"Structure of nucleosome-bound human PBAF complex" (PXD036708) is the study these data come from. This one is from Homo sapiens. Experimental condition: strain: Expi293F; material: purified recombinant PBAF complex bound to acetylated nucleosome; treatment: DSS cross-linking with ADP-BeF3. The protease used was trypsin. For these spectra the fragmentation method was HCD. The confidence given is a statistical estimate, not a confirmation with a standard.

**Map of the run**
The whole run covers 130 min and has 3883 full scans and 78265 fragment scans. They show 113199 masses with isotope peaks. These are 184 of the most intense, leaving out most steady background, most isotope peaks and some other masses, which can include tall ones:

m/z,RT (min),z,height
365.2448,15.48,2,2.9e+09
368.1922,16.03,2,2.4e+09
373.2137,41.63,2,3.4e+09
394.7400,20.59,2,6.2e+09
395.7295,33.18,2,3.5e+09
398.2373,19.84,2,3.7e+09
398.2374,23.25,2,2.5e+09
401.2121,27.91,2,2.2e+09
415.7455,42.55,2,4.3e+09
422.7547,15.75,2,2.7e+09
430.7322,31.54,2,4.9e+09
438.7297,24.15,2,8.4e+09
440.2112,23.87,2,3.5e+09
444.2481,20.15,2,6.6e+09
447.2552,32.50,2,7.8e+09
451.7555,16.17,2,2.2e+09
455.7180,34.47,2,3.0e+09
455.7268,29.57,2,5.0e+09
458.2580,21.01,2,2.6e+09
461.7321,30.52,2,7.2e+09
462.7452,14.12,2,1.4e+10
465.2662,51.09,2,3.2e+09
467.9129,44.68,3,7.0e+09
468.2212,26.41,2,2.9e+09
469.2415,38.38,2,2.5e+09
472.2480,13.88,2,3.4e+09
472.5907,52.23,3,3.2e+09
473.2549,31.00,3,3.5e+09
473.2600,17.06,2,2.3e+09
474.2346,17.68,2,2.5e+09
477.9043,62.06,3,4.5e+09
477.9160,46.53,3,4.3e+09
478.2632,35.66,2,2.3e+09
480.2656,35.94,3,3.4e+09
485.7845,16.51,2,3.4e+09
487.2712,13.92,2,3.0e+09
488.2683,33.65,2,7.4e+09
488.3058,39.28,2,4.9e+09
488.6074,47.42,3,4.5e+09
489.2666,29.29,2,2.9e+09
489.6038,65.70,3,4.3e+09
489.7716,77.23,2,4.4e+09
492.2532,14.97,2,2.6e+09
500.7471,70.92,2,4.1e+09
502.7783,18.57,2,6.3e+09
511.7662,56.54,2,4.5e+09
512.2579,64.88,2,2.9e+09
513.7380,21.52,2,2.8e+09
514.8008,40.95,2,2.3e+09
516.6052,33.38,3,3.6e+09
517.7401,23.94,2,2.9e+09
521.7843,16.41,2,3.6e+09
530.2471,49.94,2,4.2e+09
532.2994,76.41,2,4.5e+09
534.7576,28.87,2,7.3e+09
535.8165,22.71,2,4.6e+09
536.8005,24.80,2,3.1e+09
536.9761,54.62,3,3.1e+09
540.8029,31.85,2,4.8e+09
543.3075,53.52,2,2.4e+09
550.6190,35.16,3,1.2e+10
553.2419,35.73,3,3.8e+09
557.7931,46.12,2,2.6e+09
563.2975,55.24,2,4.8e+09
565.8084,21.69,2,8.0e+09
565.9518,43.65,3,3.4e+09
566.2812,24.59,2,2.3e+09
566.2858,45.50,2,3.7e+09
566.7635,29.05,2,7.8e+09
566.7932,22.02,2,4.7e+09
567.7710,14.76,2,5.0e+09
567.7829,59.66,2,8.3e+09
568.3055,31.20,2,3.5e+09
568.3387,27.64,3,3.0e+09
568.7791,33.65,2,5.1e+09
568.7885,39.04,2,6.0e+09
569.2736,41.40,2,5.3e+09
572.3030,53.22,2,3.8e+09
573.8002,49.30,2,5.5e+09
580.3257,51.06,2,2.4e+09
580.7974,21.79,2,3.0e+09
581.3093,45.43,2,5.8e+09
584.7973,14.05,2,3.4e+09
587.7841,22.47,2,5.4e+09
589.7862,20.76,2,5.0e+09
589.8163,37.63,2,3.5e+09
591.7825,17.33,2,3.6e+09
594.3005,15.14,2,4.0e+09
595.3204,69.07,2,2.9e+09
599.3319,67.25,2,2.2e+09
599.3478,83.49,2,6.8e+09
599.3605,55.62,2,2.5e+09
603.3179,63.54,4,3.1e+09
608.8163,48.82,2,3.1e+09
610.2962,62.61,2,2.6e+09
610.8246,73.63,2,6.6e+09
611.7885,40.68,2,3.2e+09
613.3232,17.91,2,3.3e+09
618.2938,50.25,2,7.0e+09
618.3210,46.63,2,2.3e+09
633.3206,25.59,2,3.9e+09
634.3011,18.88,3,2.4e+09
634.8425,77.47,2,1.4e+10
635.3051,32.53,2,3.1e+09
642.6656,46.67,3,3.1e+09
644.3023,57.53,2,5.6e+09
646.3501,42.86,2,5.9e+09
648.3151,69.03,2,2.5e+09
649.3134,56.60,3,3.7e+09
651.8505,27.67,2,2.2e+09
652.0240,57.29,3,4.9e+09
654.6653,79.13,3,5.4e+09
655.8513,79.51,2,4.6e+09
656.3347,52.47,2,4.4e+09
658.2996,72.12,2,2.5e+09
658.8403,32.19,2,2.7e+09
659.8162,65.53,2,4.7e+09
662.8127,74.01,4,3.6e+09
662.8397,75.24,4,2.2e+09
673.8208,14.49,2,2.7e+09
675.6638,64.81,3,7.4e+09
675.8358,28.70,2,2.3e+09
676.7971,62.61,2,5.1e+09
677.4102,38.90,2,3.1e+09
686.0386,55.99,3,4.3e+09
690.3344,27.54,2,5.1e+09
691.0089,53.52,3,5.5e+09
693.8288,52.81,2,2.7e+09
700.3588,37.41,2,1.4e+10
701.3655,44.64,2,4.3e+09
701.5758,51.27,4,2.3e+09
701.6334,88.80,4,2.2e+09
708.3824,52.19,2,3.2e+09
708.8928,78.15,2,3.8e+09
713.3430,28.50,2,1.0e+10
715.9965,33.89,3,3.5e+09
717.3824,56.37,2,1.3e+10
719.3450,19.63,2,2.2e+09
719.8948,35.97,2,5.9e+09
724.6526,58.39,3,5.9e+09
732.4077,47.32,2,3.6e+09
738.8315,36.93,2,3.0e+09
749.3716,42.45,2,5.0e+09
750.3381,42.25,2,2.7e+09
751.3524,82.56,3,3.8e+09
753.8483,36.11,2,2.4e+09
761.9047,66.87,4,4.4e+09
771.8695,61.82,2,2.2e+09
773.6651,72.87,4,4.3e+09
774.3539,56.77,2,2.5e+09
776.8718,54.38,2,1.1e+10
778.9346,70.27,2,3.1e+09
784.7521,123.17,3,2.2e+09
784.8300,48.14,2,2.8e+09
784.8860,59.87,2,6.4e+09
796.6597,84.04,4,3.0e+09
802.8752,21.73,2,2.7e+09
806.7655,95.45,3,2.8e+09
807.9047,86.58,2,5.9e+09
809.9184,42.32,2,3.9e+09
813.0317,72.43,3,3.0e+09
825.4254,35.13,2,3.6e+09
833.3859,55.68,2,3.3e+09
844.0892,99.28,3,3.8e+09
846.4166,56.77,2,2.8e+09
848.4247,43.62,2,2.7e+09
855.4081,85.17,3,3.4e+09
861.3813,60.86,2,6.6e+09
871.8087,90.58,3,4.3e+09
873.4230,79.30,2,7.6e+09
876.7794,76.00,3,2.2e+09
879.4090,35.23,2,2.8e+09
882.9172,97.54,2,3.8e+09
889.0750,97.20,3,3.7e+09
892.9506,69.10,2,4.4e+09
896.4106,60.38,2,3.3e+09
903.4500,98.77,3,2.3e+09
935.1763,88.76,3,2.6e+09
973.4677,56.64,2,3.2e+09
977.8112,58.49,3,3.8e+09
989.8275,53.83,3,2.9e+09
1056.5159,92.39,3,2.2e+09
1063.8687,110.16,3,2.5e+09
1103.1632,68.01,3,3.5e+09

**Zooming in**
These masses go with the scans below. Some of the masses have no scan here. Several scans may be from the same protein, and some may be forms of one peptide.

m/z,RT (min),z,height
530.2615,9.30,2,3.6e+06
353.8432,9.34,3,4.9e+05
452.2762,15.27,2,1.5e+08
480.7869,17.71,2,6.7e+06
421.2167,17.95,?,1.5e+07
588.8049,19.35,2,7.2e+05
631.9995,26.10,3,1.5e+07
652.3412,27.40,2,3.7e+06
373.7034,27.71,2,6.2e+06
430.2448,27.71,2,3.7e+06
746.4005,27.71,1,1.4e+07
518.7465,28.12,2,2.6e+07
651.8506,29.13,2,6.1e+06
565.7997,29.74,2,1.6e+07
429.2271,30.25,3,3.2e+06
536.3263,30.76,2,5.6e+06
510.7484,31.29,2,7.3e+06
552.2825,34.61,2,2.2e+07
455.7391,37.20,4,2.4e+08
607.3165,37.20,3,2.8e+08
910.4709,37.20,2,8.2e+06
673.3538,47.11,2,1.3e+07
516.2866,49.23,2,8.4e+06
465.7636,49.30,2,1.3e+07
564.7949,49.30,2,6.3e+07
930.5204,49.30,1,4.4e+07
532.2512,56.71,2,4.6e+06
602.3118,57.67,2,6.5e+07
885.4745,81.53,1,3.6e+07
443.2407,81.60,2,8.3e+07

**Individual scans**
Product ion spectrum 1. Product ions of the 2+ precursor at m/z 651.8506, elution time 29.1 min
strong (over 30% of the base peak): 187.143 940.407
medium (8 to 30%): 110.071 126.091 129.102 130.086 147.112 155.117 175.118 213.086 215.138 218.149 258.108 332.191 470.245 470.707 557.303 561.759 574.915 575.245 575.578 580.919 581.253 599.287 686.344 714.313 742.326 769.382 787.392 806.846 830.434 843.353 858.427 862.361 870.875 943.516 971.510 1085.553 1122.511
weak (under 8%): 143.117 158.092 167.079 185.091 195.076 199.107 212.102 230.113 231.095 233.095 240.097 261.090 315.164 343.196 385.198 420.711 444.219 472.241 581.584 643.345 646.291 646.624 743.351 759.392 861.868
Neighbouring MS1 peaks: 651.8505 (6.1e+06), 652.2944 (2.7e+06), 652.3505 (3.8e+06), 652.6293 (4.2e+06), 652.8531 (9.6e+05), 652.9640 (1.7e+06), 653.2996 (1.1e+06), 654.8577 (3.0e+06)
Candidate peptides: {"RDTALETALNAK": "secure"}
Protein: SWI/SNF-related matrix-associated actin-dependent regulator of chromatin subfamily A member 4 (SMARCA4, P51532)
Peak labels:
129.102 → y1-H2O
130.086 → y1-NH3
147.112 → y1
218.149 → y2
315.164 → y3-NH3
332.191 → y3
385.198 → b7-H2O 2+
420.711 → b8-H2O 2+
444.219 → b4
557.303 → b5
686.344 → b6
759.392 → a7
769.382 → b7-H2O
787.392 → b7
830.434 → a8
858.427 → b8
943.516 → a9
971.510 → b9
1085.553 → b10

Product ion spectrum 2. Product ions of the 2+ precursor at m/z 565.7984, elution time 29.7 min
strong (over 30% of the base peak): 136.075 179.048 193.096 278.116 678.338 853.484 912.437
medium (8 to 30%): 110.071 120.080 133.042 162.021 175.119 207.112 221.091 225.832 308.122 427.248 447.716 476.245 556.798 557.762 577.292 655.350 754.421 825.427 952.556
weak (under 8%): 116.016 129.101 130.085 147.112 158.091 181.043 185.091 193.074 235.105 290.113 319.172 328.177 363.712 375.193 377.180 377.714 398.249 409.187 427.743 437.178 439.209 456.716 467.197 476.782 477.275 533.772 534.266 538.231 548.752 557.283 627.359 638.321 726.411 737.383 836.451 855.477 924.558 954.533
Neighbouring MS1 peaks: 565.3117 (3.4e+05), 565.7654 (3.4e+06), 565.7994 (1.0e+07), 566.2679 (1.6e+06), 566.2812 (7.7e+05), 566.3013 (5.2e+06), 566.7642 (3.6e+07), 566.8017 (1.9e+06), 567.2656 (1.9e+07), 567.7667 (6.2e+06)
Candidate peptides: {"QLRQEVVVC[+57.0215]": "secure"}
Protein: SWI/SNF-related matrix-associated actin-dependent regulator of chromatin subfamily A member 4 (SMARCA4, P51532)
Peak labels:
133.042 → imm C(cam)
179.048 → y1
278.116 → y2
319.172 → b5-H2O 2+
328.177 → b5 2+
377.180 → y3
377.714 → b6 2+
398.249 → b3
427.248 → b7 2+
476.245 → y4
476.782 → b8 2+
556.798 → precursor-H2O 2+
557.283 → precursor-NH3 2+
627.359 → a5
638.321 → b5-NH3
655.350 → b5
737.383 → b6-NH3
754.421 → b6
836.451 → b7-NH3
853.484 → b7
924.558 → a8
952.556 → b8

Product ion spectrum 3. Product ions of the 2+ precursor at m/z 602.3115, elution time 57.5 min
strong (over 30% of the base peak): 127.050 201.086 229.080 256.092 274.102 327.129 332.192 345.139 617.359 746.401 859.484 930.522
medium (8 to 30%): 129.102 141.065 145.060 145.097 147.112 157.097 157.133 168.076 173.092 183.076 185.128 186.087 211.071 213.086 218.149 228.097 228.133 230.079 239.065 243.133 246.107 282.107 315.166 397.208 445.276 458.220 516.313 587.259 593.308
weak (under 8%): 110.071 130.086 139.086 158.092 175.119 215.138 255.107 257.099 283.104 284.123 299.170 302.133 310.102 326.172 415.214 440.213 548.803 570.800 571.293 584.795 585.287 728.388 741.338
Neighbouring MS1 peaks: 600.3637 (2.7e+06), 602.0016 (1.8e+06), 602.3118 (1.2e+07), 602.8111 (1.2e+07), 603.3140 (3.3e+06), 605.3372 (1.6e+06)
Compared with scan 1, this peptide measures about 99.08 Da lighter. The peaks in common include scan 1's y1, y2 and y3. Moved by the same mass: scan 1's b4 to 345.139 (b3 here), b5 to 458.220 (b4 here), b6 to 587.259 (b5 here).
Candidate peptides: {"[+57.0215]-DTALETALNAK": "favoured"}
Protein: SWI/SNF-related matrix-associated actin-dependent regulator of chromatin subfamily A member 4 (SMARCA4, P51532), if the peptide is right
Peak labels:
129.102 → y1-H2O
130.086 → y1-NH3
145.060 → a1
145.097 → internal-TA-CO
147.112 → y1
157.133 → internal-AL-CO
158.092 → internal-NA-CO
173.092 → internal-TA
185.128 → internal-AL
186.087 → internal-NA
215.138 → internal-LE-CO
218.149 → y2
228.133 → internal-LN
243.133 → internal-LE
246.107 → a2
256.092 → b2-H2O
274.102 → b2
284.123 → internal-ETA-H2O
299.170 → internal-ALN
302.133 → internal-ETA
315.166 → y3-NH3
327.129 → b3-H2O
332.192 → y3
345.139 → b3
415.214 → internal-TALE
440.213 → b4-H2O
445.276 → y4
458.220 → b4
516.313 → y5
587.259 → b5
593.308 → precursor-H2O 2+
617.359 → y6
728.388 → y7-H2O
741.338 → b7-H2O
746.401 → y7
859.484 → y8
930.522 → y9

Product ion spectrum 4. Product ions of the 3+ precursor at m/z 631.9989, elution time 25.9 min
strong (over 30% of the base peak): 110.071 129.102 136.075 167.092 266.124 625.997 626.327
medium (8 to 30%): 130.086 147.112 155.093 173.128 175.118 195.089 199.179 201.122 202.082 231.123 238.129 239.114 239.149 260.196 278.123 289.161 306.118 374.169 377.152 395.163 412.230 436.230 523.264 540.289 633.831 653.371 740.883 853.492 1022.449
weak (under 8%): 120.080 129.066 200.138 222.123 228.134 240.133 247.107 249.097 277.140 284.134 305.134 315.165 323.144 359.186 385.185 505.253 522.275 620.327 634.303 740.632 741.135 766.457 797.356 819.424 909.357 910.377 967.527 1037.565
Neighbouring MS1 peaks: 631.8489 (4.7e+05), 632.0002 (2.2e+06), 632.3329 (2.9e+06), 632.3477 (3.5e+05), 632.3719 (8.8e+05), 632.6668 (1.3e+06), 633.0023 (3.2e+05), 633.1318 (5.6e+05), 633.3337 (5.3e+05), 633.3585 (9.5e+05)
Candidate peptides: {"QKHQEYLNSILQH[+57.0215]AK": "favoured"}
Protein: SWI/SNF-related matrix-associated actin-dependent regulator of chromatin subfamily A member 4 (SMARCA4, P51532) (or a close relative), if the peptide is right
Peak labels:
110.071 → imm H
120.080 → b2-H2O 2+
129.102 → y1-H2O
130.086 → y1-NH3
136.075 → imm Y
147.112 → y1
200.138 → y2-H2O
201.122 → y2-NH3
202.082 → internal-NS
228.134 → internal-LN
238.129 → internal-HQ-CO
239.149 → b2-H2O
240.133 → b2-NH3
266.124 → internal-HQ
315.165 → internal-LNS
323.144 → internal-QH[+57.0215]
412.230 → y3
436.230 → internal-LQH[+57.0215]
505.253 → b4-NH3
522.275 → b4
523.264 → y4-NH3
540.289 → y4
625.997 → precursor-H2O 3+
626.327 → precursor-NH3 3+
653.371 → y5
766.457 → y6
797.356 → b6-NH3
819.424 → y13 2+
853.492 → y7
967.527 → y8

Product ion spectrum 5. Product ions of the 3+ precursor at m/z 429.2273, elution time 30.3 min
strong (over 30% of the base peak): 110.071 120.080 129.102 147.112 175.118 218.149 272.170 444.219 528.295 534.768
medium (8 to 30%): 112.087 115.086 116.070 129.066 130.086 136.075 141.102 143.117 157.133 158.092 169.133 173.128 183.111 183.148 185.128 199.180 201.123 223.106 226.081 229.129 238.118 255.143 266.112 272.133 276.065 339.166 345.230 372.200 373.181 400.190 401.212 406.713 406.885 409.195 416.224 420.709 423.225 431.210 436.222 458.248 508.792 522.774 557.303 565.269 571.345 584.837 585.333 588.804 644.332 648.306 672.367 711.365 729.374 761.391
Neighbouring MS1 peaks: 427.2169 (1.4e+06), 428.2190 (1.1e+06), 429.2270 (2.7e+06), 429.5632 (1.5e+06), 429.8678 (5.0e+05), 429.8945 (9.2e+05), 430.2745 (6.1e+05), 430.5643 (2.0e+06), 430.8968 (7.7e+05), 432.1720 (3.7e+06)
Compared with scan 1, the neutral mass is about 17.03 Da lighter. Shared peaks include that scan's b4, b5, y1 and y2.
Candidate peptides: {"RDTALETALN[-17.0265]AK": "favoured"}
Protein: SWI/SNF-related matrix-associated actin-dependent regulator of chromatin subfamily A member 4 (SMARCA4, P51532), if the peptide is right
Peak labels:
112.087 → imm R-NH3
129.102 → y1-H2O
130.086 → y1-NH3
147.112 → y1
201.123 → y2-NH3
218.149 → y2
272.133 → b2
373.181 → b3
416.224 → a4
420.709 → b8-H2O 2+
423.225 → precursor-H2O 3+
444.219 → b4
534.768 → b10 2+
557.303 → b5
711.365 → y7-H2O
729.374 → y7

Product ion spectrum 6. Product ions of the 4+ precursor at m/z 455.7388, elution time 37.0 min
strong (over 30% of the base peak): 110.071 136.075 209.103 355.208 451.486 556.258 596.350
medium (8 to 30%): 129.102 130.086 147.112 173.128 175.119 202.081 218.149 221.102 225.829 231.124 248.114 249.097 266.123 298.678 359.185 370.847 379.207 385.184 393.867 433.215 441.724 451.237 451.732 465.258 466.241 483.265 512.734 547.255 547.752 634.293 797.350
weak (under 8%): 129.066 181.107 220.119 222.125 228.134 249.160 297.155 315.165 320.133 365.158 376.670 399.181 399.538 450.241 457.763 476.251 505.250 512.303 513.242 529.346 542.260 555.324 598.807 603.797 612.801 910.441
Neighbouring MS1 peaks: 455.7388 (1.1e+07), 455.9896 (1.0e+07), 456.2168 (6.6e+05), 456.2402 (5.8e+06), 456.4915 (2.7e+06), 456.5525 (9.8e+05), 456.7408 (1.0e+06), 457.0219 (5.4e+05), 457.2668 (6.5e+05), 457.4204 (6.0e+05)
Candidate peptides: {"[-17.0265]-QKHQEYLNSILQHAK": "secure"}
Protein: SWI/SNF-related matrix-associated actin-dependent regulator of chromatin subfamily A member 4 (SMARCA4, P51532) (or a close relative)
Peak labels:
110.071 → imm H
129.102 → y1-H2O
130.086 → y1-NH3
136.075 → imm Y
147.112 → y1
181.107 → internal-HA-CO
202.081 → internal-NS
209.103 → internal-HA
218.149 → y2
222.125 → b2-H2O
228.134 → internal-LN
266.123 → internal-HQ
297.155 → internal-LNS-H2O
298.678 → y5 2+
315.165 → internal-LNS
355.208 → y3
359.185 → b3-H2O
379.207 → internal-LQH
399.181 → b6 2+
450.241 → internal-LQHA
451.237 → precursor-H2O 4+
451.486 → precursor-NH3 4+
465.258 → y4-H2O
466.241 → y4-NH3
483.265 → y4
505.250 → b4
512.303 → y9 2+
547.255 → b9-H2O 2+
547.752 → b9-NH3 2+
556.258 → b9 2+
596.350 → y5
603.797 → b10-H2O 2+
612.801 → b10 2+
634.293 → b5
797.350 → b6
910.441 → b7

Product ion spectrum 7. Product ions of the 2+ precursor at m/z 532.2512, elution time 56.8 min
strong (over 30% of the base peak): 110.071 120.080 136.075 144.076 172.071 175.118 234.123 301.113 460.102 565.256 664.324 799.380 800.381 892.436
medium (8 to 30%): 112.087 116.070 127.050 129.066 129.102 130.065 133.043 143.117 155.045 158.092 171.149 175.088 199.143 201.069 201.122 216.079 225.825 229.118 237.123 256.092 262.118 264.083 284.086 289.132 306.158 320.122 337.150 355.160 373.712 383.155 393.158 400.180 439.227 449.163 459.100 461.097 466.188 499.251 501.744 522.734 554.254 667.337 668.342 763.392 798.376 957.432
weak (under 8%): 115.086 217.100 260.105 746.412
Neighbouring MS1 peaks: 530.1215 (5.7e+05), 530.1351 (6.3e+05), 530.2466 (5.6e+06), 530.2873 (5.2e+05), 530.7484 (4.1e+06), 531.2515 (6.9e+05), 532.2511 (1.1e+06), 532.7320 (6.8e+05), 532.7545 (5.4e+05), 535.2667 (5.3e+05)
Candidate peptides: {"[+43.0058]-QEVVVC[+57.0215]MR": "probable"}
Protein: SWI/SNF-related matrix-associated actin-dependent regulator of chromatin subfamily A member 4 (SMARCA4, P51532)
Peak labels:
112.087 → imm R-NH3
133.043 → imm C(cam)
144.076 → a1
158.092 → y1-NH3
172.071 → b1
175.118 → y1
284.086 → b2-NH3
289.132 → y2-NH3
301.113 → b2
306.158 → y2
383.155 → b3-NH3
400.180 → b3
449.163 → y3-NH3
466.188 → y3
499.251 → b4
565.256 → y4
664.324 → y5
763.392 → y6
892.436 → y7

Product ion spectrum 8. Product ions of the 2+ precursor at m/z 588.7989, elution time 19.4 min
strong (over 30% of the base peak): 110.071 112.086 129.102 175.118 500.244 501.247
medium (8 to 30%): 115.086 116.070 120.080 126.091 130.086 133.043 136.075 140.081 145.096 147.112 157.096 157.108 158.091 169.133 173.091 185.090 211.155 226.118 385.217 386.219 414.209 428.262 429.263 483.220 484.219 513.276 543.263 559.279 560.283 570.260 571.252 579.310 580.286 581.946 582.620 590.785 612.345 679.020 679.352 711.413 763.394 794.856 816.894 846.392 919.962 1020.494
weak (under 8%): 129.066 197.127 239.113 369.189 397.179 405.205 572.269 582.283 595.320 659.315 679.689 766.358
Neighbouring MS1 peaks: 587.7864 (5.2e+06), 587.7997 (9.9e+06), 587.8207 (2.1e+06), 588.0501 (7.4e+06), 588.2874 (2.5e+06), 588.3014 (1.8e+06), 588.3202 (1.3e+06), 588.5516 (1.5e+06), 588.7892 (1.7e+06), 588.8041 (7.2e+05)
Compared with scan 7, this peptide measures about 113.10 Da heavier. The peaks in common include that scan's y1 and y6. Shifted by that mass: scan 7's b2 to 414.209 (b3 here), b3 to 513.276 (b4 here), b4 to 612.345 (b5 here).
Candidate peptides: {"RQEVVVC[+57.0215]MR": "secure"}
Protein: SWI/SNF-related matrix-associated actin-dependent regulator of chromatin subfamily A member 4 (SMARCA4, P51532)
Peak labels:
112.086 → imm R-NH3
133.043 → imm C(cam)
157.108 → y1-H2O
158.091 → y1-NH3
175.118 → y1
397.179 → b3-NH3
414.209 → b3
513.276 → b4
580.286 → precursor-NH3 2+
595.320 → b5-NH3
612.345 → b5
711.413 → b6
763.394 → y6
1020.494 → y8

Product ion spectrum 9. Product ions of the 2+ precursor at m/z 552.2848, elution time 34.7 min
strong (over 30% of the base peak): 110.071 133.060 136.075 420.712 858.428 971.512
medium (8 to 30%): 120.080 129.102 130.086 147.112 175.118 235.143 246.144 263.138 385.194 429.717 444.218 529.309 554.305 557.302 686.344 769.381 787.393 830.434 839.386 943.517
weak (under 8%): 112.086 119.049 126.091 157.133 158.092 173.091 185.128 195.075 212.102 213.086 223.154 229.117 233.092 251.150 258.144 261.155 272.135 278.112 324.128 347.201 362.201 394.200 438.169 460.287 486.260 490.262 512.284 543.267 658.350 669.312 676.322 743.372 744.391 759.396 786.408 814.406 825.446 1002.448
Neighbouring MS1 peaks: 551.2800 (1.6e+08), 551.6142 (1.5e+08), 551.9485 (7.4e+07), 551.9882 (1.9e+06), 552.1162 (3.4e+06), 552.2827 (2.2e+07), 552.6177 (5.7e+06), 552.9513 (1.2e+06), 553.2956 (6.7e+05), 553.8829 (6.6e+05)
Compared with scan 1, the neutral mass is about 199.13 Da lighter. The peaks in common include scan 1's b4, b5, b6, b7, b8 and b9. Moved by the same mass: that scan's y3 to 133.060 (y1 here).
Candidate peptides: {"RDTALETALN": "secure"}
Protein: SWI/SNF-related matrix-associated actin-dependent regulator of chromatin subfamily A member 4 (SMARCA4, P51532)
Peak labels:
112.086 → imm R-NH3
133.060 → y1
157.133 → internal-AL-CO
173.091 → internal-TA
185.128 → internal-AL
229.117 → y2-NH3
246.144 → y2
272.135 → b2
385.194 → b7-H2O 2+
394.200 → b7 2+
420.712 → b8-H2O 2+
429.717 → b8 2+
444.218 → b4
486.260 → b9 2+
529.309 → a5
557.302 → b5
658.350 → a6
669.312 → b6-NH3
686.344 → b6
759.396 → a7
769.381 → b7-H2O
787.393 → b7
830.434 → a8
858.428 → b8
943.517 → a9
971.512 → b9

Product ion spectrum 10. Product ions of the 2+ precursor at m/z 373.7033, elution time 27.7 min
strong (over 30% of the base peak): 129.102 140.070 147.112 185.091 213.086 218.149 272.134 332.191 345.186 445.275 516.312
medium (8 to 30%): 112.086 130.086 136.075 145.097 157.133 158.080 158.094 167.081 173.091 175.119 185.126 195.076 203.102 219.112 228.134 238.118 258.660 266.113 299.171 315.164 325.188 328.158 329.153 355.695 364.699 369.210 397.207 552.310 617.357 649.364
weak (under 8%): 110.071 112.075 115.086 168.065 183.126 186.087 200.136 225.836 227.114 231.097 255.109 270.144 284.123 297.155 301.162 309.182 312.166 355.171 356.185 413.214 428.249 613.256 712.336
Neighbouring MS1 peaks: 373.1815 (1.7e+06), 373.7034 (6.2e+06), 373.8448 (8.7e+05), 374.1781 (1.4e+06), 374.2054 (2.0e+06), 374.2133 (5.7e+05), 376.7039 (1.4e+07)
Relative to scan 1, the neutral mass is about 556.29 Da lighter. The peaks in common include scan 1's y1, y2 and y3. Moved by the same mass: scan 1's b7 to 231.097 (b2 here).
Candidate peptides: {"ETALNAK": "secure"}
Protein: SWI/SNF-related matrix-associated actin-dependent regulator of chromatin subfamily A member 4 (SMARCA4, P51532)
Peak labels:
129.102 → y1-H2O
130.086 → y1-NH3
145.097 → internal-TA-CO
147.112 → y1
157.133 → internal-AL-CO
173.091 → internal-TA
185.126 → internal-AL
186.087 → internal-NA
203.102 → a2
213.086 → b2-H2O
218.149 → y2
228.134 → internal-LN
231.097 → b2
258.660 → y5 2+
284.123 → b3-H2O
299.171 → internal-ALN
309.182 → y6 2+
315.164 → y3-NH3
332.191 → y3
364.699 → precursor-H2O 2+
397.207 → b4-H2O
428.249 → y4-NH3
445.275 → y4
516.312 → y5
617.357 → y6

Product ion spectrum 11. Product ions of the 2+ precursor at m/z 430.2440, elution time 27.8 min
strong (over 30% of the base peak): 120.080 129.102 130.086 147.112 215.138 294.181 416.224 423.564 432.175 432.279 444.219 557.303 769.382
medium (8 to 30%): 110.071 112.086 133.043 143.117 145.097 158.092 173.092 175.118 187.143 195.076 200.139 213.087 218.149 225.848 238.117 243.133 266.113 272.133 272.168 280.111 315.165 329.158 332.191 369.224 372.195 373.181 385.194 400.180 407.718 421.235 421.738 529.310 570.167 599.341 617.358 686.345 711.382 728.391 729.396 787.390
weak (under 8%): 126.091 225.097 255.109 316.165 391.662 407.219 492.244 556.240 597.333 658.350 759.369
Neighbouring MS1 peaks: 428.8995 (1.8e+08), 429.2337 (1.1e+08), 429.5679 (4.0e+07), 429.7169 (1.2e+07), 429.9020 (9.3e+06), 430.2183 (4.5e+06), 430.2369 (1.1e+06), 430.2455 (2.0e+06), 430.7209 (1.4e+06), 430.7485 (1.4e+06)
Against scan 10, the neutral mass is about 113.08 Da heavier. The two peak together, so the shorter may have broken off the longer in the ion source. The peaks in common include that scan's y1, y2, y3 and y6.
Candidate peptides: {"LETALNAK": "secure"}
Protein: SWI/SNF-related matrix-associated actin-dependent regulator of chromatin subfamily A member 4 (SMARCA4, P51532)
Peak labels:
129.102 → y1-H2O
130.086 → y1-NH3
147.112 → y1
200.139 → y2-H2O
215.138 → a2
218.149 → y2
243.133 → b2
315.165 → y3-NH3
332.191 → y3
421.738 → precursor-NH3 2+
617.358 → y6
728.391 → y7-H2O

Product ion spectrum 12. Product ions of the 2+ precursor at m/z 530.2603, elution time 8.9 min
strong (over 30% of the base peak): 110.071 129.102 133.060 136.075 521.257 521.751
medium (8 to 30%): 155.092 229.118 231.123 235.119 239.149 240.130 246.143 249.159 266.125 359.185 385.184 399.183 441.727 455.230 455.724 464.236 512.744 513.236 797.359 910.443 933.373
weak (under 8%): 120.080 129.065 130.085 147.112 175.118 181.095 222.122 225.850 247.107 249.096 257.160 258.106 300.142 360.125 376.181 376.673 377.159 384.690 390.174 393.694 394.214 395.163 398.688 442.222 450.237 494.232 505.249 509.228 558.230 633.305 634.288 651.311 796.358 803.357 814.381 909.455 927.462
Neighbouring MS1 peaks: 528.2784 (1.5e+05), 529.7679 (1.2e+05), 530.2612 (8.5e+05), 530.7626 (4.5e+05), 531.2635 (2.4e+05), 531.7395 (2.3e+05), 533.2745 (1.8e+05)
Candidate peptides: {"QKHQEYLN": "probable"}
Protein: SWI/SNF-related matrix-associated actin-dependent regulator of chromatin subfamily A member 4 (SMARCA4, P51532) (or a close relative)
Peak labels:
110.071 → imm H
133.060 → y1
136.075 → imm Y
229.118 → y2-NH3
239.149 → b2-H2O
240.130 → b2-NH3
246.143 → y2
257.160 → b2
258.106 → internal-QE
266.125 → internal-HQ
394.214 → b3
395.163 → internal-HQE
398.688 → b6-H2O 2+
399.183 → b6-NH3 2+
455.230 → b7-H2O 2+
455.724 → b7-NH3 2+
464.236 → b7 2+
505.249 → b4-NH3
521.257 → precursor-H2O 2+
521.751 → precursor-NH3 2+
558.230 → internal-HQEY
633.305 → b5-H2O
634.288 → b5-NH3
651.311 → b5
796.358 → b6-H2O
797.359 → b6-NH3
803.357 → y6
814.381 → b6
909.455 → b7-H2O
910.443 → b7-NH3
927.462 → b7

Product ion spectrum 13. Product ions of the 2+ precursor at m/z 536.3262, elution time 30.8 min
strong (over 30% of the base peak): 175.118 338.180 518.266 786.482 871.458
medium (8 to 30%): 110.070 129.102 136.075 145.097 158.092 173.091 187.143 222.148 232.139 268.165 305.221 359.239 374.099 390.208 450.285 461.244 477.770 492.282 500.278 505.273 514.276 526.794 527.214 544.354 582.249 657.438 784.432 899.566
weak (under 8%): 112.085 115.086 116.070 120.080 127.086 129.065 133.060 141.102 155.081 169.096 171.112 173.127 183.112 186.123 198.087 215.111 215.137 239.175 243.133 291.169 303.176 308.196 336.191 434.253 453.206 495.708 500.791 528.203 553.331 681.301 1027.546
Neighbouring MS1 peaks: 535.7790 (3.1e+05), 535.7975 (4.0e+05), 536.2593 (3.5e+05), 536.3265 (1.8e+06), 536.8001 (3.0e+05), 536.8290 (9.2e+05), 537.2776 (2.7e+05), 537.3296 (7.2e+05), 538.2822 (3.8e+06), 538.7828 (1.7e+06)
Candidate peptides: {"ATIELK[+57.0215]ALR": "probable"}
Protein: SWI/SNF-related matrix-associated actin-dependent regulator of chromatin subfamily A member 4 (SMARCA4, P51532)
Peak labels:
112.085 → imm R-NH3
145.097 → a2
155.081 → b2-H2O
158.092 → y1-NH3
173.091 → b2
175.118 → y1
268.165 → b3-H2O
359.239 → y3
450.285 → y7 2+
544.354 → y4
657.438 → y5
786.482 → y6
899.566 → y7

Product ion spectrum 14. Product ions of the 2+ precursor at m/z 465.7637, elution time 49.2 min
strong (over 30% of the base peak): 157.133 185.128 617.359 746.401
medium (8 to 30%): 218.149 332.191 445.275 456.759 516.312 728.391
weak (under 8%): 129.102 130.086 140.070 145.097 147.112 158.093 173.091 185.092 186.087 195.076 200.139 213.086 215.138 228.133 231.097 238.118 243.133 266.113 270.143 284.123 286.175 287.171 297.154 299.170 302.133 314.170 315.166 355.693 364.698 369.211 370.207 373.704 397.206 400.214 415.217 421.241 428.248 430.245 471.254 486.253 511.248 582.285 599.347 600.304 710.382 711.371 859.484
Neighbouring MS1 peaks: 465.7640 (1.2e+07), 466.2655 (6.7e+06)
Compared with scan 11, this peptide measures about 71.04 Da heavier. Shared peaks include scan 11's y1, y2, y3 and y6. Moved by the same mass: scan 11's b2 to 314.170 (b3 here).
Candidate peptides: {"ALETALNAK": "secure"}
Protein: SWI/SNF-related matrix-associated actin-dependent regulator of chromatin subfamily A member 4 (SMARCA4, P51532)
Peak labels:
129.102 → y1-H2O
130.086 → y1-NH3
145.097 → internal-TA-CO
147.112 → y1
157.133 → a2
158.093 → internal-NA-CO
173.091 → internal-TA
185.128 → b2
186.087 → internal-NA
200.139 → y2-H2O
213.086 → internal-ET-H2O
215.138 → internal-LE-CO
218.149 → y2
228.133 → internal-LN
231.097 → internal-ET
243.133 → internal-LE
284.123 → internal-ETA-H2O
286.175 → a3
299.170 → internal-ALN
302.133 → internal-ETA
314.170 → b3
315.166 → y3-NH3
332.191 → y3
364.698 → y7-H2O 2+
370.207 → internal-ALNA
373.704 → y7 2+
397.206 → b4-H2O
400.214 → internal-TALN
415.217 → b4
421.241 → y8-H2O 2+
428.248 → y4-NH3
430.245 → y8 2+
445.275 → y4
456.759 → precursor-H2O 2+
486.253 → b5
516.312 → y5
617.359 → y6
728.391 → y7-H2O
746.401 → y7
859.484 → y8

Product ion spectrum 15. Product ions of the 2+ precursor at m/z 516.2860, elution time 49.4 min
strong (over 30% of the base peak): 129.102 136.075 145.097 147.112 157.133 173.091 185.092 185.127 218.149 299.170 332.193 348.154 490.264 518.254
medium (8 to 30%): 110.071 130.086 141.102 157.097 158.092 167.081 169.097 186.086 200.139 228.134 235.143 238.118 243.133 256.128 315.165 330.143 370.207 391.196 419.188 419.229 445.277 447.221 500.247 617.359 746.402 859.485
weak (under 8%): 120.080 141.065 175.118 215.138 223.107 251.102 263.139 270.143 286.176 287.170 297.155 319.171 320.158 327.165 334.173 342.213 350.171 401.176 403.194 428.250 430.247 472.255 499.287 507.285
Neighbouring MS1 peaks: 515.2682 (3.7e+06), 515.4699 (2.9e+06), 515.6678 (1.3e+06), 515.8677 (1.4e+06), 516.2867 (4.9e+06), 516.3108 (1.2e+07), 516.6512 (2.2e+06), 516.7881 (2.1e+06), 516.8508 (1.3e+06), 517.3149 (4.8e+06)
Compared with scan 14, this peptide measures about 101.04 Da heavier. The peaks in common include that scan's y1, y2, y3, y4, y6, y7, y8 and y8 2+. Shifted by that mass: scan 14's b2 to 286.176 (b3 here).
Candidate peptides: {"TALETALNAK": "secure"}
Protein: SWI/SNF-related matrix-associated actin-dependent regulator of chromatin subfamily A member 4 (SMARCA4, P51532)
Peak labels:
129.102 → y1-H2O
130.086 → y1-NH3
145.097 → a2
147.112 → y1
173.091 → b2
200.139 → y2-H2O
218.149 → y2
286.176 → b3
299.170 → internal-ALN
315.165 → y3-NH3
332.193 → y3
370.207 → internal-ALNA
428.250 → y4-NH3
430.247 → y8 2+
445.277 → y4
499.287 → y5-NH3
507.285 → precursor-H2O 2+
617.359 → y6
746.402 → y7
859.485 → y8

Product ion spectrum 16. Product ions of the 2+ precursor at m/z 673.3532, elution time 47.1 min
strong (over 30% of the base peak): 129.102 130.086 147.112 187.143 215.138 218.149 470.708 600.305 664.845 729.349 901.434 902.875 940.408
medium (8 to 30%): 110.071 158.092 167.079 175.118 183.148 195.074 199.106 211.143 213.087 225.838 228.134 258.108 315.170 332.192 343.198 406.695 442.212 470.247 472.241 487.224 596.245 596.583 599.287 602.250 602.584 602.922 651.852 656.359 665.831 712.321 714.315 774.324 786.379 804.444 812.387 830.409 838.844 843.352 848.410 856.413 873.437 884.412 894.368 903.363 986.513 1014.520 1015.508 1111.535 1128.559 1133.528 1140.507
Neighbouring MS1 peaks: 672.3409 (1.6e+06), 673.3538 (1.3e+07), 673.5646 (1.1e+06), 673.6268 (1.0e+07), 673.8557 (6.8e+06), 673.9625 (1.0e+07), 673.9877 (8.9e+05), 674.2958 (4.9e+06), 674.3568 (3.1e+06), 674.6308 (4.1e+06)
Candidate peptides: {"[+43.0058]-RDTALETALNAK": "outside chance"}
Protein: SWI/SNF-related matrix-associated actin-dependent regulator of chromatin subfamily A member 4 (SMARCA4, P51532), if the peptide is right
Peak labels:
129.102 → y1-H2O
130.086 → y1-NH3
147.112 → y1
218.149 → y2
332.192 → y3
406.695 → b7-H2O 2+
442.212 → b8-H2O 2+
487.224 → b4
600.305 → b5
664.845 → precursor-NH3 2+
712.321 → b6-NH3
729.349 → b6
812.387 → b7-H2O
873.437 → a8
884.412 → b8-NH3
901.434 → b8
1014.520 → b9
1111.535 → b10-NH3
1128.559 → b10

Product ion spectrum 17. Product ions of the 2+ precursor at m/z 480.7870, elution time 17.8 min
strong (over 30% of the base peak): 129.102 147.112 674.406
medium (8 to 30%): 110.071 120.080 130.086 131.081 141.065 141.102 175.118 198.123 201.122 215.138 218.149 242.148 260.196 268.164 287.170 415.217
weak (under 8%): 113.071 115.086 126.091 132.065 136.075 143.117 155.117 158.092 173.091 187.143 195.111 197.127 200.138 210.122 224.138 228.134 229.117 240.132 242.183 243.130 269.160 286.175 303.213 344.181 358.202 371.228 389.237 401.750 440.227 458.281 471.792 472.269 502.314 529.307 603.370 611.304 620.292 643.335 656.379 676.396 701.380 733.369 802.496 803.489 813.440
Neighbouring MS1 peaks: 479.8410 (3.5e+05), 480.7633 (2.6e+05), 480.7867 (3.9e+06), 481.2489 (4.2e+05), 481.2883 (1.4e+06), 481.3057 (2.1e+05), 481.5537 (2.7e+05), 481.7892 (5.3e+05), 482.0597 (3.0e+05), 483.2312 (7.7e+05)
Candidate peptides: {"[+57.0215]-TKATIELK": "probable"}
Protein: SWI/SNF-related matrix-associated actin-dependent regulator of chromatin subfamily A member 4 (SMARCA4, P51532)
Peak labels:
129.102 → y1-H2O
130.086 → y1-NH3
131.081 → a1
147.112 → y1
242.183 → y2-H2O
260.196 → y2
268.164 → internal-ATI-H2O
269.160 → b2-H2O
286.175 → internal-ATI
287.170 → b2
344.181 → internal-TIE
358.202 → b3
371.228 → y3-H2O
389.237 → y3
401.750 → y7 2+
415.217 → internal-ATIE
472.269 → precursor-NH3 2+
603.370 → y5
674.406 → y6
701.380 → b6
802.496 → y7

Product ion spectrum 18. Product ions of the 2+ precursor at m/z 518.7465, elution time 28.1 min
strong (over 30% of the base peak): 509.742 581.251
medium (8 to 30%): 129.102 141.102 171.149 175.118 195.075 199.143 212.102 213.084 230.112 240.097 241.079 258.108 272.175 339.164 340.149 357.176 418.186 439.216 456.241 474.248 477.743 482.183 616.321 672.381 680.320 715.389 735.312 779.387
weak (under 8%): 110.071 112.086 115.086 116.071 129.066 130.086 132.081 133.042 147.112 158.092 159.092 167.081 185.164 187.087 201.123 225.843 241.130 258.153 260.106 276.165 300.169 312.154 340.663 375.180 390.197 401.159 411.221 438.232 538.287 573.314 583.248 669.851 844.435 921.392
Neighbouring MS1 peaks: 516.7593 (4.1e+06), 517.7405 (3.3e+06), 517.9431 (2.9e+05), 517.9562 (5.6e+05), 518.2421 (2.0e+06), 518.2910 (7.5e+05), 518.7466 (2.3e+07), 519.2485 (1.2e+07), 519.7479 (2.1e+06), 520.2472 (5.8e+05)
Candidate peptides: {"QEVVVC[+57.0215]M[+15.9949]R": "secure"}
Protein: SWI/SNF-related matrix-associated actin-dependent regulator of chromatin subfamily A member 4 (SMARCA4, P51532)
Peak labels:
112.086 → imm R-NH3
133.042 → imm C(cam)
158.092 → y1-NH3
171.149 → internal-VV-CO
175.118 → y1
199.143 → internal-VV
230.112 → a2
240.097 → b2-H2O
241.079 → b2-NH3
258.108 → b2
258.153 → y2-CH4SO
260.106 → internal-VC[+57.0215]
339.164 → b3-H2O
340.149 → b3-NH3
340.663 → y5 2+
357.176 → b3
390.197 → y6 2+
418.186 → y3-CH4SO
438.232 → b4-H2O
439.216 → b4-NH3
456.241 → b4
482.183 → y3
509.742 → precursor-H2O 2+
538.287 → b5-NH3
581.251 → y4
616.321 → y5-CH4SO
680.320 → y5
715.389 → y6-CH4SO
779.387 → y6
844.435 → y7-CH4SO

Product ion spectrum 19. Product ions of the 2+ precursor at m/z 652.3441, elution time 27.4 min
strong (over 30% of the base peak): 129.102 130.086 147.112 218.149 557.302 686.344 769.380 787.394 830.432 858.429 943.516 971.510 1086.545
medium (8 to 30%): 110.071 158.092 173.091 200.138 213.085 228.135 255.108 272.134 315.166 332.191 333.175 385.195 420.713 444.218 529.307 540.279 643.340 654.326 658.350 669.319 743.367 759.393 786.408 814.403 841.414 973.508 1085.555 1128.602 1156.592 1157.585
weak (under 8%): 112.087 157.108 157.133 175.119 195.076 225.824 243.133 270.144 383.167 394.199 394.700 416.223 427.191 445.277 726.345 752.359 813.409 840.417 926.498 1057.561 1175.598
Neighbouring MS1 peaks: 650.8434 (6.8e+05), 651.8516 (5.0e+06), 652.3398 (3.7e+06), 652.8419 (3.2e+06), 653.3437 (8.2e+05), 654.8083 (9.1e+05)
Compared with scan 1, this peptide measures about 0.99 Da heavier. The peaks in common include that scan's b4, b5, b6, b7, b8, b9, y1 and y2. Moved by the same mass: scan 1's b10 to 1086.545, y3 to 333.175.
Candidate peptides: {"RDTALETALN[+0.9840]AK": "uncertain", "RDTALETALNAK selected as M+1": "outside chance"}
Either deamidation, or the instrument picked a heavier isotope.
Protein: SWI/SNF-related matrix-associated actin-dependent regulator of chromatin subfamily A member 4 (SMARCA4, P51532)
Peak labels (first sequence):
112.087 → imm R-NH3
129.102 → y1-H2O
130.086 → y1-NH3
147.112 → y1
173.091 → internal-TA
200.138 → y2-H2O
218.149 → y2
243.133 → internal-LE
255.108 → b2-NH3
272.134 → b2
315.166 → y3-H2O
333.175 → y3
385.195 → b7-H2O 2+
394.199 → b7 2+
416.223 → a4
420.713 → b8-H2O 2+
427.191 → b4-NH3
444.218 → b4
529.307 → a5
540.279 → b5-NH3
557.302 → b5
643.340 → precursor-H2O 2+
658.350 → a6
669.319 → b6-NH3
686.344 → b6
759.393 → a7
769.380 → b7-H2O
787.394 → b7
830.432 → a8
840.417 → b8-H2O
858.429 → b8
943.516 → a9
971.510 → b9
1086.545 → b10
1157.585 → b11

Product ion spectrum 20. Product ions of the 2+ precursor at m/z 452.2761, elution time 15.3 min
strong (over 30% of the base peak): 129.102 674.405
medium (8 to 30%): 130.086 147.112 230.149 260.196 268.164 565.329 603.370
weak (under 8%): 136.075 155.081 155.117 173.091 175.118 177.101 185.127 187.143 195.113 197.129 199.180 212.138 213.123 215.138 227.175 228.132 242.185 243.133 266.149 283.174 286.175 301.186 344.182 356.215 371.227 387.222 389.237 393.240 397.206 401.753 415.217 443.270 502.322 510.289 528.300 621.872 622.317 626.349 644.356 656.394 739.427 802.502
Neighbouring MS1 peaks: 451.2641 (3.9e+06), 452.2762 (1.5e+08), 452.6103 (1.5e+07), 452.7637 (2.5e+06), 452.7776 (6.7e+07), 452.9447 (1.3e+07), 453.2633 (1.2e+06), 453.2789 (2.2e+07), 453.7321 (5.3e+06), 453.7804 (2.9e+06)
Against scan 17, the neutral mass is about 57.02 Da lighter. Recurring here: that scan's y1, y2, y3, y5, y6, y7 and y7 2+. Moved by the same mass: that scan's b2 to 230.149, b3 to 301.186, b6 to 644.356.
Candidate peptides: {"TKATIELK": "secure"}
Protein: SWI/SNF-related matrix-associated actin-dependent regulator of chromatin subfamily A member 4 (SMARCA4, P51532)
Peak labels:
129.102 → y1-H2O
130.086 → y1-NH3
147.112 → y1
155.081 → internal-AT-H2O
173.091 → internal-AT
187.143 → internal-TI-CO
197.129 → internal-TI-H2O
212.138 → b2-H2O
213.123 → b2-NH3
215.138 → internal-TI
230.149 → b2
242.185 → y2-H2O
243.133 → internal-IE
260.196 → y2
268.164 → internal-ATI-H2O
283.174 → b3-H2O
286.175 → internal-ATI
301.186 → b3
344.182 → internal-TIE
356.215 → internal-IEL
371.227 → y3-H2O
389.237 → y3
393.240 → y7-NH3 2+
401.753 → y7 2+
415.217 → internal-ATIE
443.270 → precursor-H2O 2+
502.322 → y4
603.370 → y5
626.349 → b6-H2O
644.356 → b6
656.394 → y6-H2O
674.405 → y6
739.427 → b7-H2O
802.502 → y7

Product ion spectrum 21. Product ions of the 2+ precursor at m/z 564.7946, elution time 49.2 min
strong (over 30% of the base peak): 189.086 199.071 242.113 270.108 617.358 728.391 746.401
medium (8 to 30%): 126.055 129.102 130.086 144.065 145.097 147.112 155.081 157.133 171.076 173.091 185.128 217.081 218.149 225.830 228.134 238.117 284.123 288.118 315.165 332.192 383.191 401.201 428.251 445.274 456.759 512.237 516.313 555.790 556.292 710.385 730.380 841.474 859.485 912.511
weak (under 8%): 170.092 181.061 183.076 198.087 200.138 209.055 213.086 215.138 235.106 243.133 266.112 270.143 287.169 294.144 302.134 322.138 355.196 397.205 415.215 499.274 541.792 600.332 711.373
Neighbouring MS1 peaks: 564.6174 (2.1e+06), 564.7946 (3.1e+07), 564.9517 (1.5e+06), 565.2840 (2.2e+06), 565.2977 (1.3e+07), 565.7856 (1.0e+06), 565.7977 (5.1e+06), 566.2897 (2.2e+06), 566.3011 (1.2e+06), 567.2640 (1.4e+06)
Compared with scan 15, the neutral mass is about 97.02 Da heavier. Shared peaks include that scan's y1, y2, y3, y4 and y6.
Candidate peptides: {"DTALE[-18.0106]TALNAK": "probable"}
Protein: SWI/SNF-related matrix-associated actin-dependent regulator of chromatin subfamily A member 4 (SMARCA4, P51532)
Peak labels:
129.102 → y1-H2O
130.086 → y1-NH3
145.097 → internal-TA-CO
147.112 → y1
155.081 → internal-TA-H2O
157.133 → internal-AL-CO
173.091 → internal-TA
185.128 → internal-AL
189.086 → a2
199.071 → b2-H2O
200.138 → y2-H2O
213.086 → internal-E[-18.0106]T
217.081 → b2
218.149 → y2
228.134 → internal-LN
266.112 → internal-E[-18.0106]TA-H2O
270.108 → b3-H2O
284.123 → internal-E[-18.0106]TA
288.118 → b3
315.165 → y3-NH3
332.192 → y3
383.191 → b4-H2O
397.205 → internal-TALE[-18.0106]
401.201 → b4
428.251 → y4-NH3
445.274 → y4
456.759 → y9 2+
512.237 → b5
516.313 → y5
555.790 → precursor-H2O 2+
556.292 → precursor-H2O 2+ isotope
600.332 → y6-NH3
617.358 → y6
710.385 → y7-H2O
728.391 → y7
841.474 → y8
912.511 → y9

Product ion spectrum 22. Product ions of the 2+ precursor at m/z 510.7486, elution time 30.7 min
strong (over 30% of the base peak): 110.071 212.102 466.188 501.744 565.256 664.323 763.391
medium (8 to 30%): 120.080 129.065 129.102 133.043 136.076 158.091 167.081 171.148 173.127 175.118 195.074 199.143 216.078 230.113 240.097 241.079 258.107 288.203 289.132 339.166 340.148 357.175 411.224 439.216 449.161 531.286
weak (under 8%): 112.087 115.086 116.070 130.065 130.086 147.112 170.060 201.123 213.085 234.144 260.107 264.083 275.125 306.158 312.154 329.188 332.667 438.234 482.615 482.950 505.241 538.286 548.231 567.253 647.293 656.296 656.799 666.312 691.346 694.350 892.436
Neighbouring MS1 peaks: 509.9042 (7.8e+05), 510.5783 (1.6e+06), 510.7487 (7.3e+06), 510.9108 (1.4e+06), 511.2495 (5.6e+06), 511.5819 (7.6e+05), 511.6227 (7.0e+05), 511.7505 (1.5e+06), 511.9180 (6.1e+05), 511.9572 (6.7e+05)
Compared with scan 18, the neutral mass is about 16.00 Da lighter. Shared peaks include that scan's b2, b3 and y1. Moved by the same mass, divided by the ion's charge: that scan's y3 to 466.188, y4 to 565.256, y5 to 664.323, y5 2+ to 332.667, y6 to 763.391.
Candidate peptides: {"QEVVVC[+57.0215]MR": "secure"}
Protein: SWI/SNF-related matrix-associated actin-dependent regulator of chromatin subfamily A member 4 (SMARCA4, P51532)
Peak labels:
112.087 → imm R-NH3
133.043 → imm C(cam)
158.091 → y1-NH3
171.148 → internal-VV-CO
175.118 → y1
199.143 → internal-VV
230.113 → a2
240.097 → b2-H2O
241.079 → b2-NH3
258.107 → b2
260.107 → internal-VC[+57.0215]
289.132 → y2-NH3
306.158 → y2
332.667 → y5 2+
339.166 → b3-H2O
340.148 → b3-NH3
357.175 → b3
438.234 → b4-H2O
439.216 → b4-NH3
449.161 → y3-NH3
466.188 → y3
501.744 → precursor-H2O 2+
538.286 → b5-NH3
548.231 → y4-NH3
565.256 → y4
647.293 → y5-NH3
664.323 → y5
763.391 → y6
892.436 → y7

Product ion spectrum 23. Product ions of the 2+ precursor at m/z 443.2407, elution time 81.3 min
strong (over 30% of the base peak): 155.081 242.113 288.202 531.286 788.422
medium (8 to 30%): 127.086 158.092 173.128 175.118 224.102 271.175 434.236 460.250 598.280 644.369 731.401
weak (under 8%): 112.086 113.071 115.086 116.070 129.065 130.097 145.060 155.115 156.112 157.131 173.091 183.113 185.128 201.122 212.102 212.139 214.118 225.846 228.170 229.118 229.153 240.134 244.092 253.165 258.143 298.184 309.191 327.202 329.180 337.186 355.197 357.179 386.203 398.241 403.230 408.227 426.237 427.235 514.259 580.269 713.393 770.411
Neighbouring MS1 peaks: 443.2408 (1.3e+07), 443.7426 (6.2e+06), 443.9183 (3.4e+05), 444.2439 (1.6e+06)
Candidate peptides: {"PGSLAGDLR": "secure"}
Protein: SWI/SNF-related matrix-associated actin-dependent regulator of chromatin subfamily A member 4 (SMARCA4, P51532)
Peak labels:
112.086 → imm R-NH3
127.086 → a2
129.065 → internal-AG
145.060 → internal-GS
155.081 → b2
157.131 → internal-LA-CO
158.092 → y1-NH3
173.128 → internal-SL-CO
175.118 → y1
183.113 → internal-SL-H2O
185.128 → internal-LA
201.122 → internal-SL
214.118 → a3
224.102 → b3-H2O
229.118 → internal-DL
240.134 → internal-GSL-H2O
242.113 → b3
244.092 → internal-AGD
258.143 → internal-GSL
271.175 → y2-NH3
288.202 → y2
327.202 → a4
329.180 → internal-GSLA
337.186 → b4-H2O
355.197 → b4
386.203 → y3-NH3
398.241 → a5
403.230 → y3
408.227 → b5-H2O
426.237 → b5
434.236 → precursor-H2O 2+
460.250 → y4
514.259 → y5-NH3
531.286 → y5
580.269 → b7-H2O
598.280 → b7
644.369 → y6
713.393 → y7-H2O
731.401 → y7
770.411 → y8-H2O
788.422 → y8

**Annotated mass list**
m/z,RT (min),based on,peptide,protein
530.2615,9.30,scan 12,QKHQEYLN,SMARCA4 (or a close relative)
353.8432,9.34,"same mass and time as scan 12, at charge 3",QKHQEYLN,SMARCA4 (or a close relative)
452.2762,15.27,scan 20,TKATIELK,SMARCA4
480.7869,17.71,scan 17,[+57.0215]-TKATIELK,SMARCA4
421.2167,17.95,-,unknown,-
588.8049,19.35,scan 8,RQEVVVC[+57.0215]MR,SMARCA4
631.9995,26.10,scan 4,QKHQEYLNSILQH[+57.0215]AK (uncertain),"SMARCA4 (or a close relative), if the peptide is right"
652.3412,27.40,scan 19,RDTALETALN[+0.9840]AK (uncertain),SMARCA4
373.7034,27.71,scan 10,ETALNAK,SMARCA4
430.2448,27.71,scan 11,LETALNAK,SMARCA4
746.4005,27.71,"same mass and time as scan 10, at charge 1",ETALNAK,SMARCA4
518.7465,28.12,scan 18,QEVVVC[+57.0215]M[+15.9949]R,SMARCA4
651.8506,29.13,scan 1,RDTALETALNAK,SMARCA4
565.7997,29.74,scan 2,QLRQEVVVC[+57.0215],SMARCA4
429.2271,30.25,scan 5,RDTALETALN[-17.0265]AK (uncertain),"SMARCA4, if the peptide is right"
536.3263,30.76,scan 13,ATIELK[+57.0215]ALR,SMARCA4
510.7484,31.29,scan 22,QEVVVC[+57.0215]MR,SMARCA4
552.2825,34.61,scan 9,RDTALETALN,SMARCA4
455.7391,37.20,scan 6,[-17.0265]-QKHQEYLNSILQHAK,SMARCA4 (or a close relative)
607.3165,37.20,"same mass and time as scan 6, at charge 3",[-17.0265]-QKHQEYLNSILQHAK,SMARCA4 (or a close relative)
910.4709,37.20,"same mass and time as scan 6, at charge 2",[-17.0265]-QKHQEYLNSILQHAK,SMARCA4 (or a close relative)
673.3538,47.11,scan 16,[+43.0058]-RDTALETALNAK (only a guess),"SMARCA4, if the peptide is right"
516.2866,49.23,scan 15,TALETALNAK,SMARCA4
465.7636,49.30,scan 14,ALETALNAK,SMARCA4
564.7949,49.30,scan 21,DTALE[-18.0106]TALNAK,SMARCA4
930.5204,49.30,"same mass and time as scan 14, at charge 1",ALETALNAK,SMARCA4
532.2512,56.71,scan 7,[+43.0058]-QEVVVC[+57.0215]MR,SMARCA4
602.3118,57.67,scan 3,[+57.0215]-DTALETALNAK (uncertain),"SMARCA4, if the peptide is right"
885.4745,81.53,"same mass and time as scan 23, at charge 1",PGSLAGDLR,SMARCA4
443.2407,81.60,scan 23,PGSLAGDLR,SMARCA4

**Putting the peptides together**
- Scans 1, 2, 6, 7, 8, 9, 10, 11, 12, 13, 14, 15, 17, 18, 19, 20, 21, 22 and 23: 15 peptides of SWI/SNF-related matrix-associated actin-dependent regulator of chromatin subfamily A member 4 (SMARCA4, P51532). These scans cover residues 389-408, 415-437 and 470-484 of its 1647 residues. 2 of the peptides could also come from a close relative. Scans 3, 4, 5 and 16 may belong here too.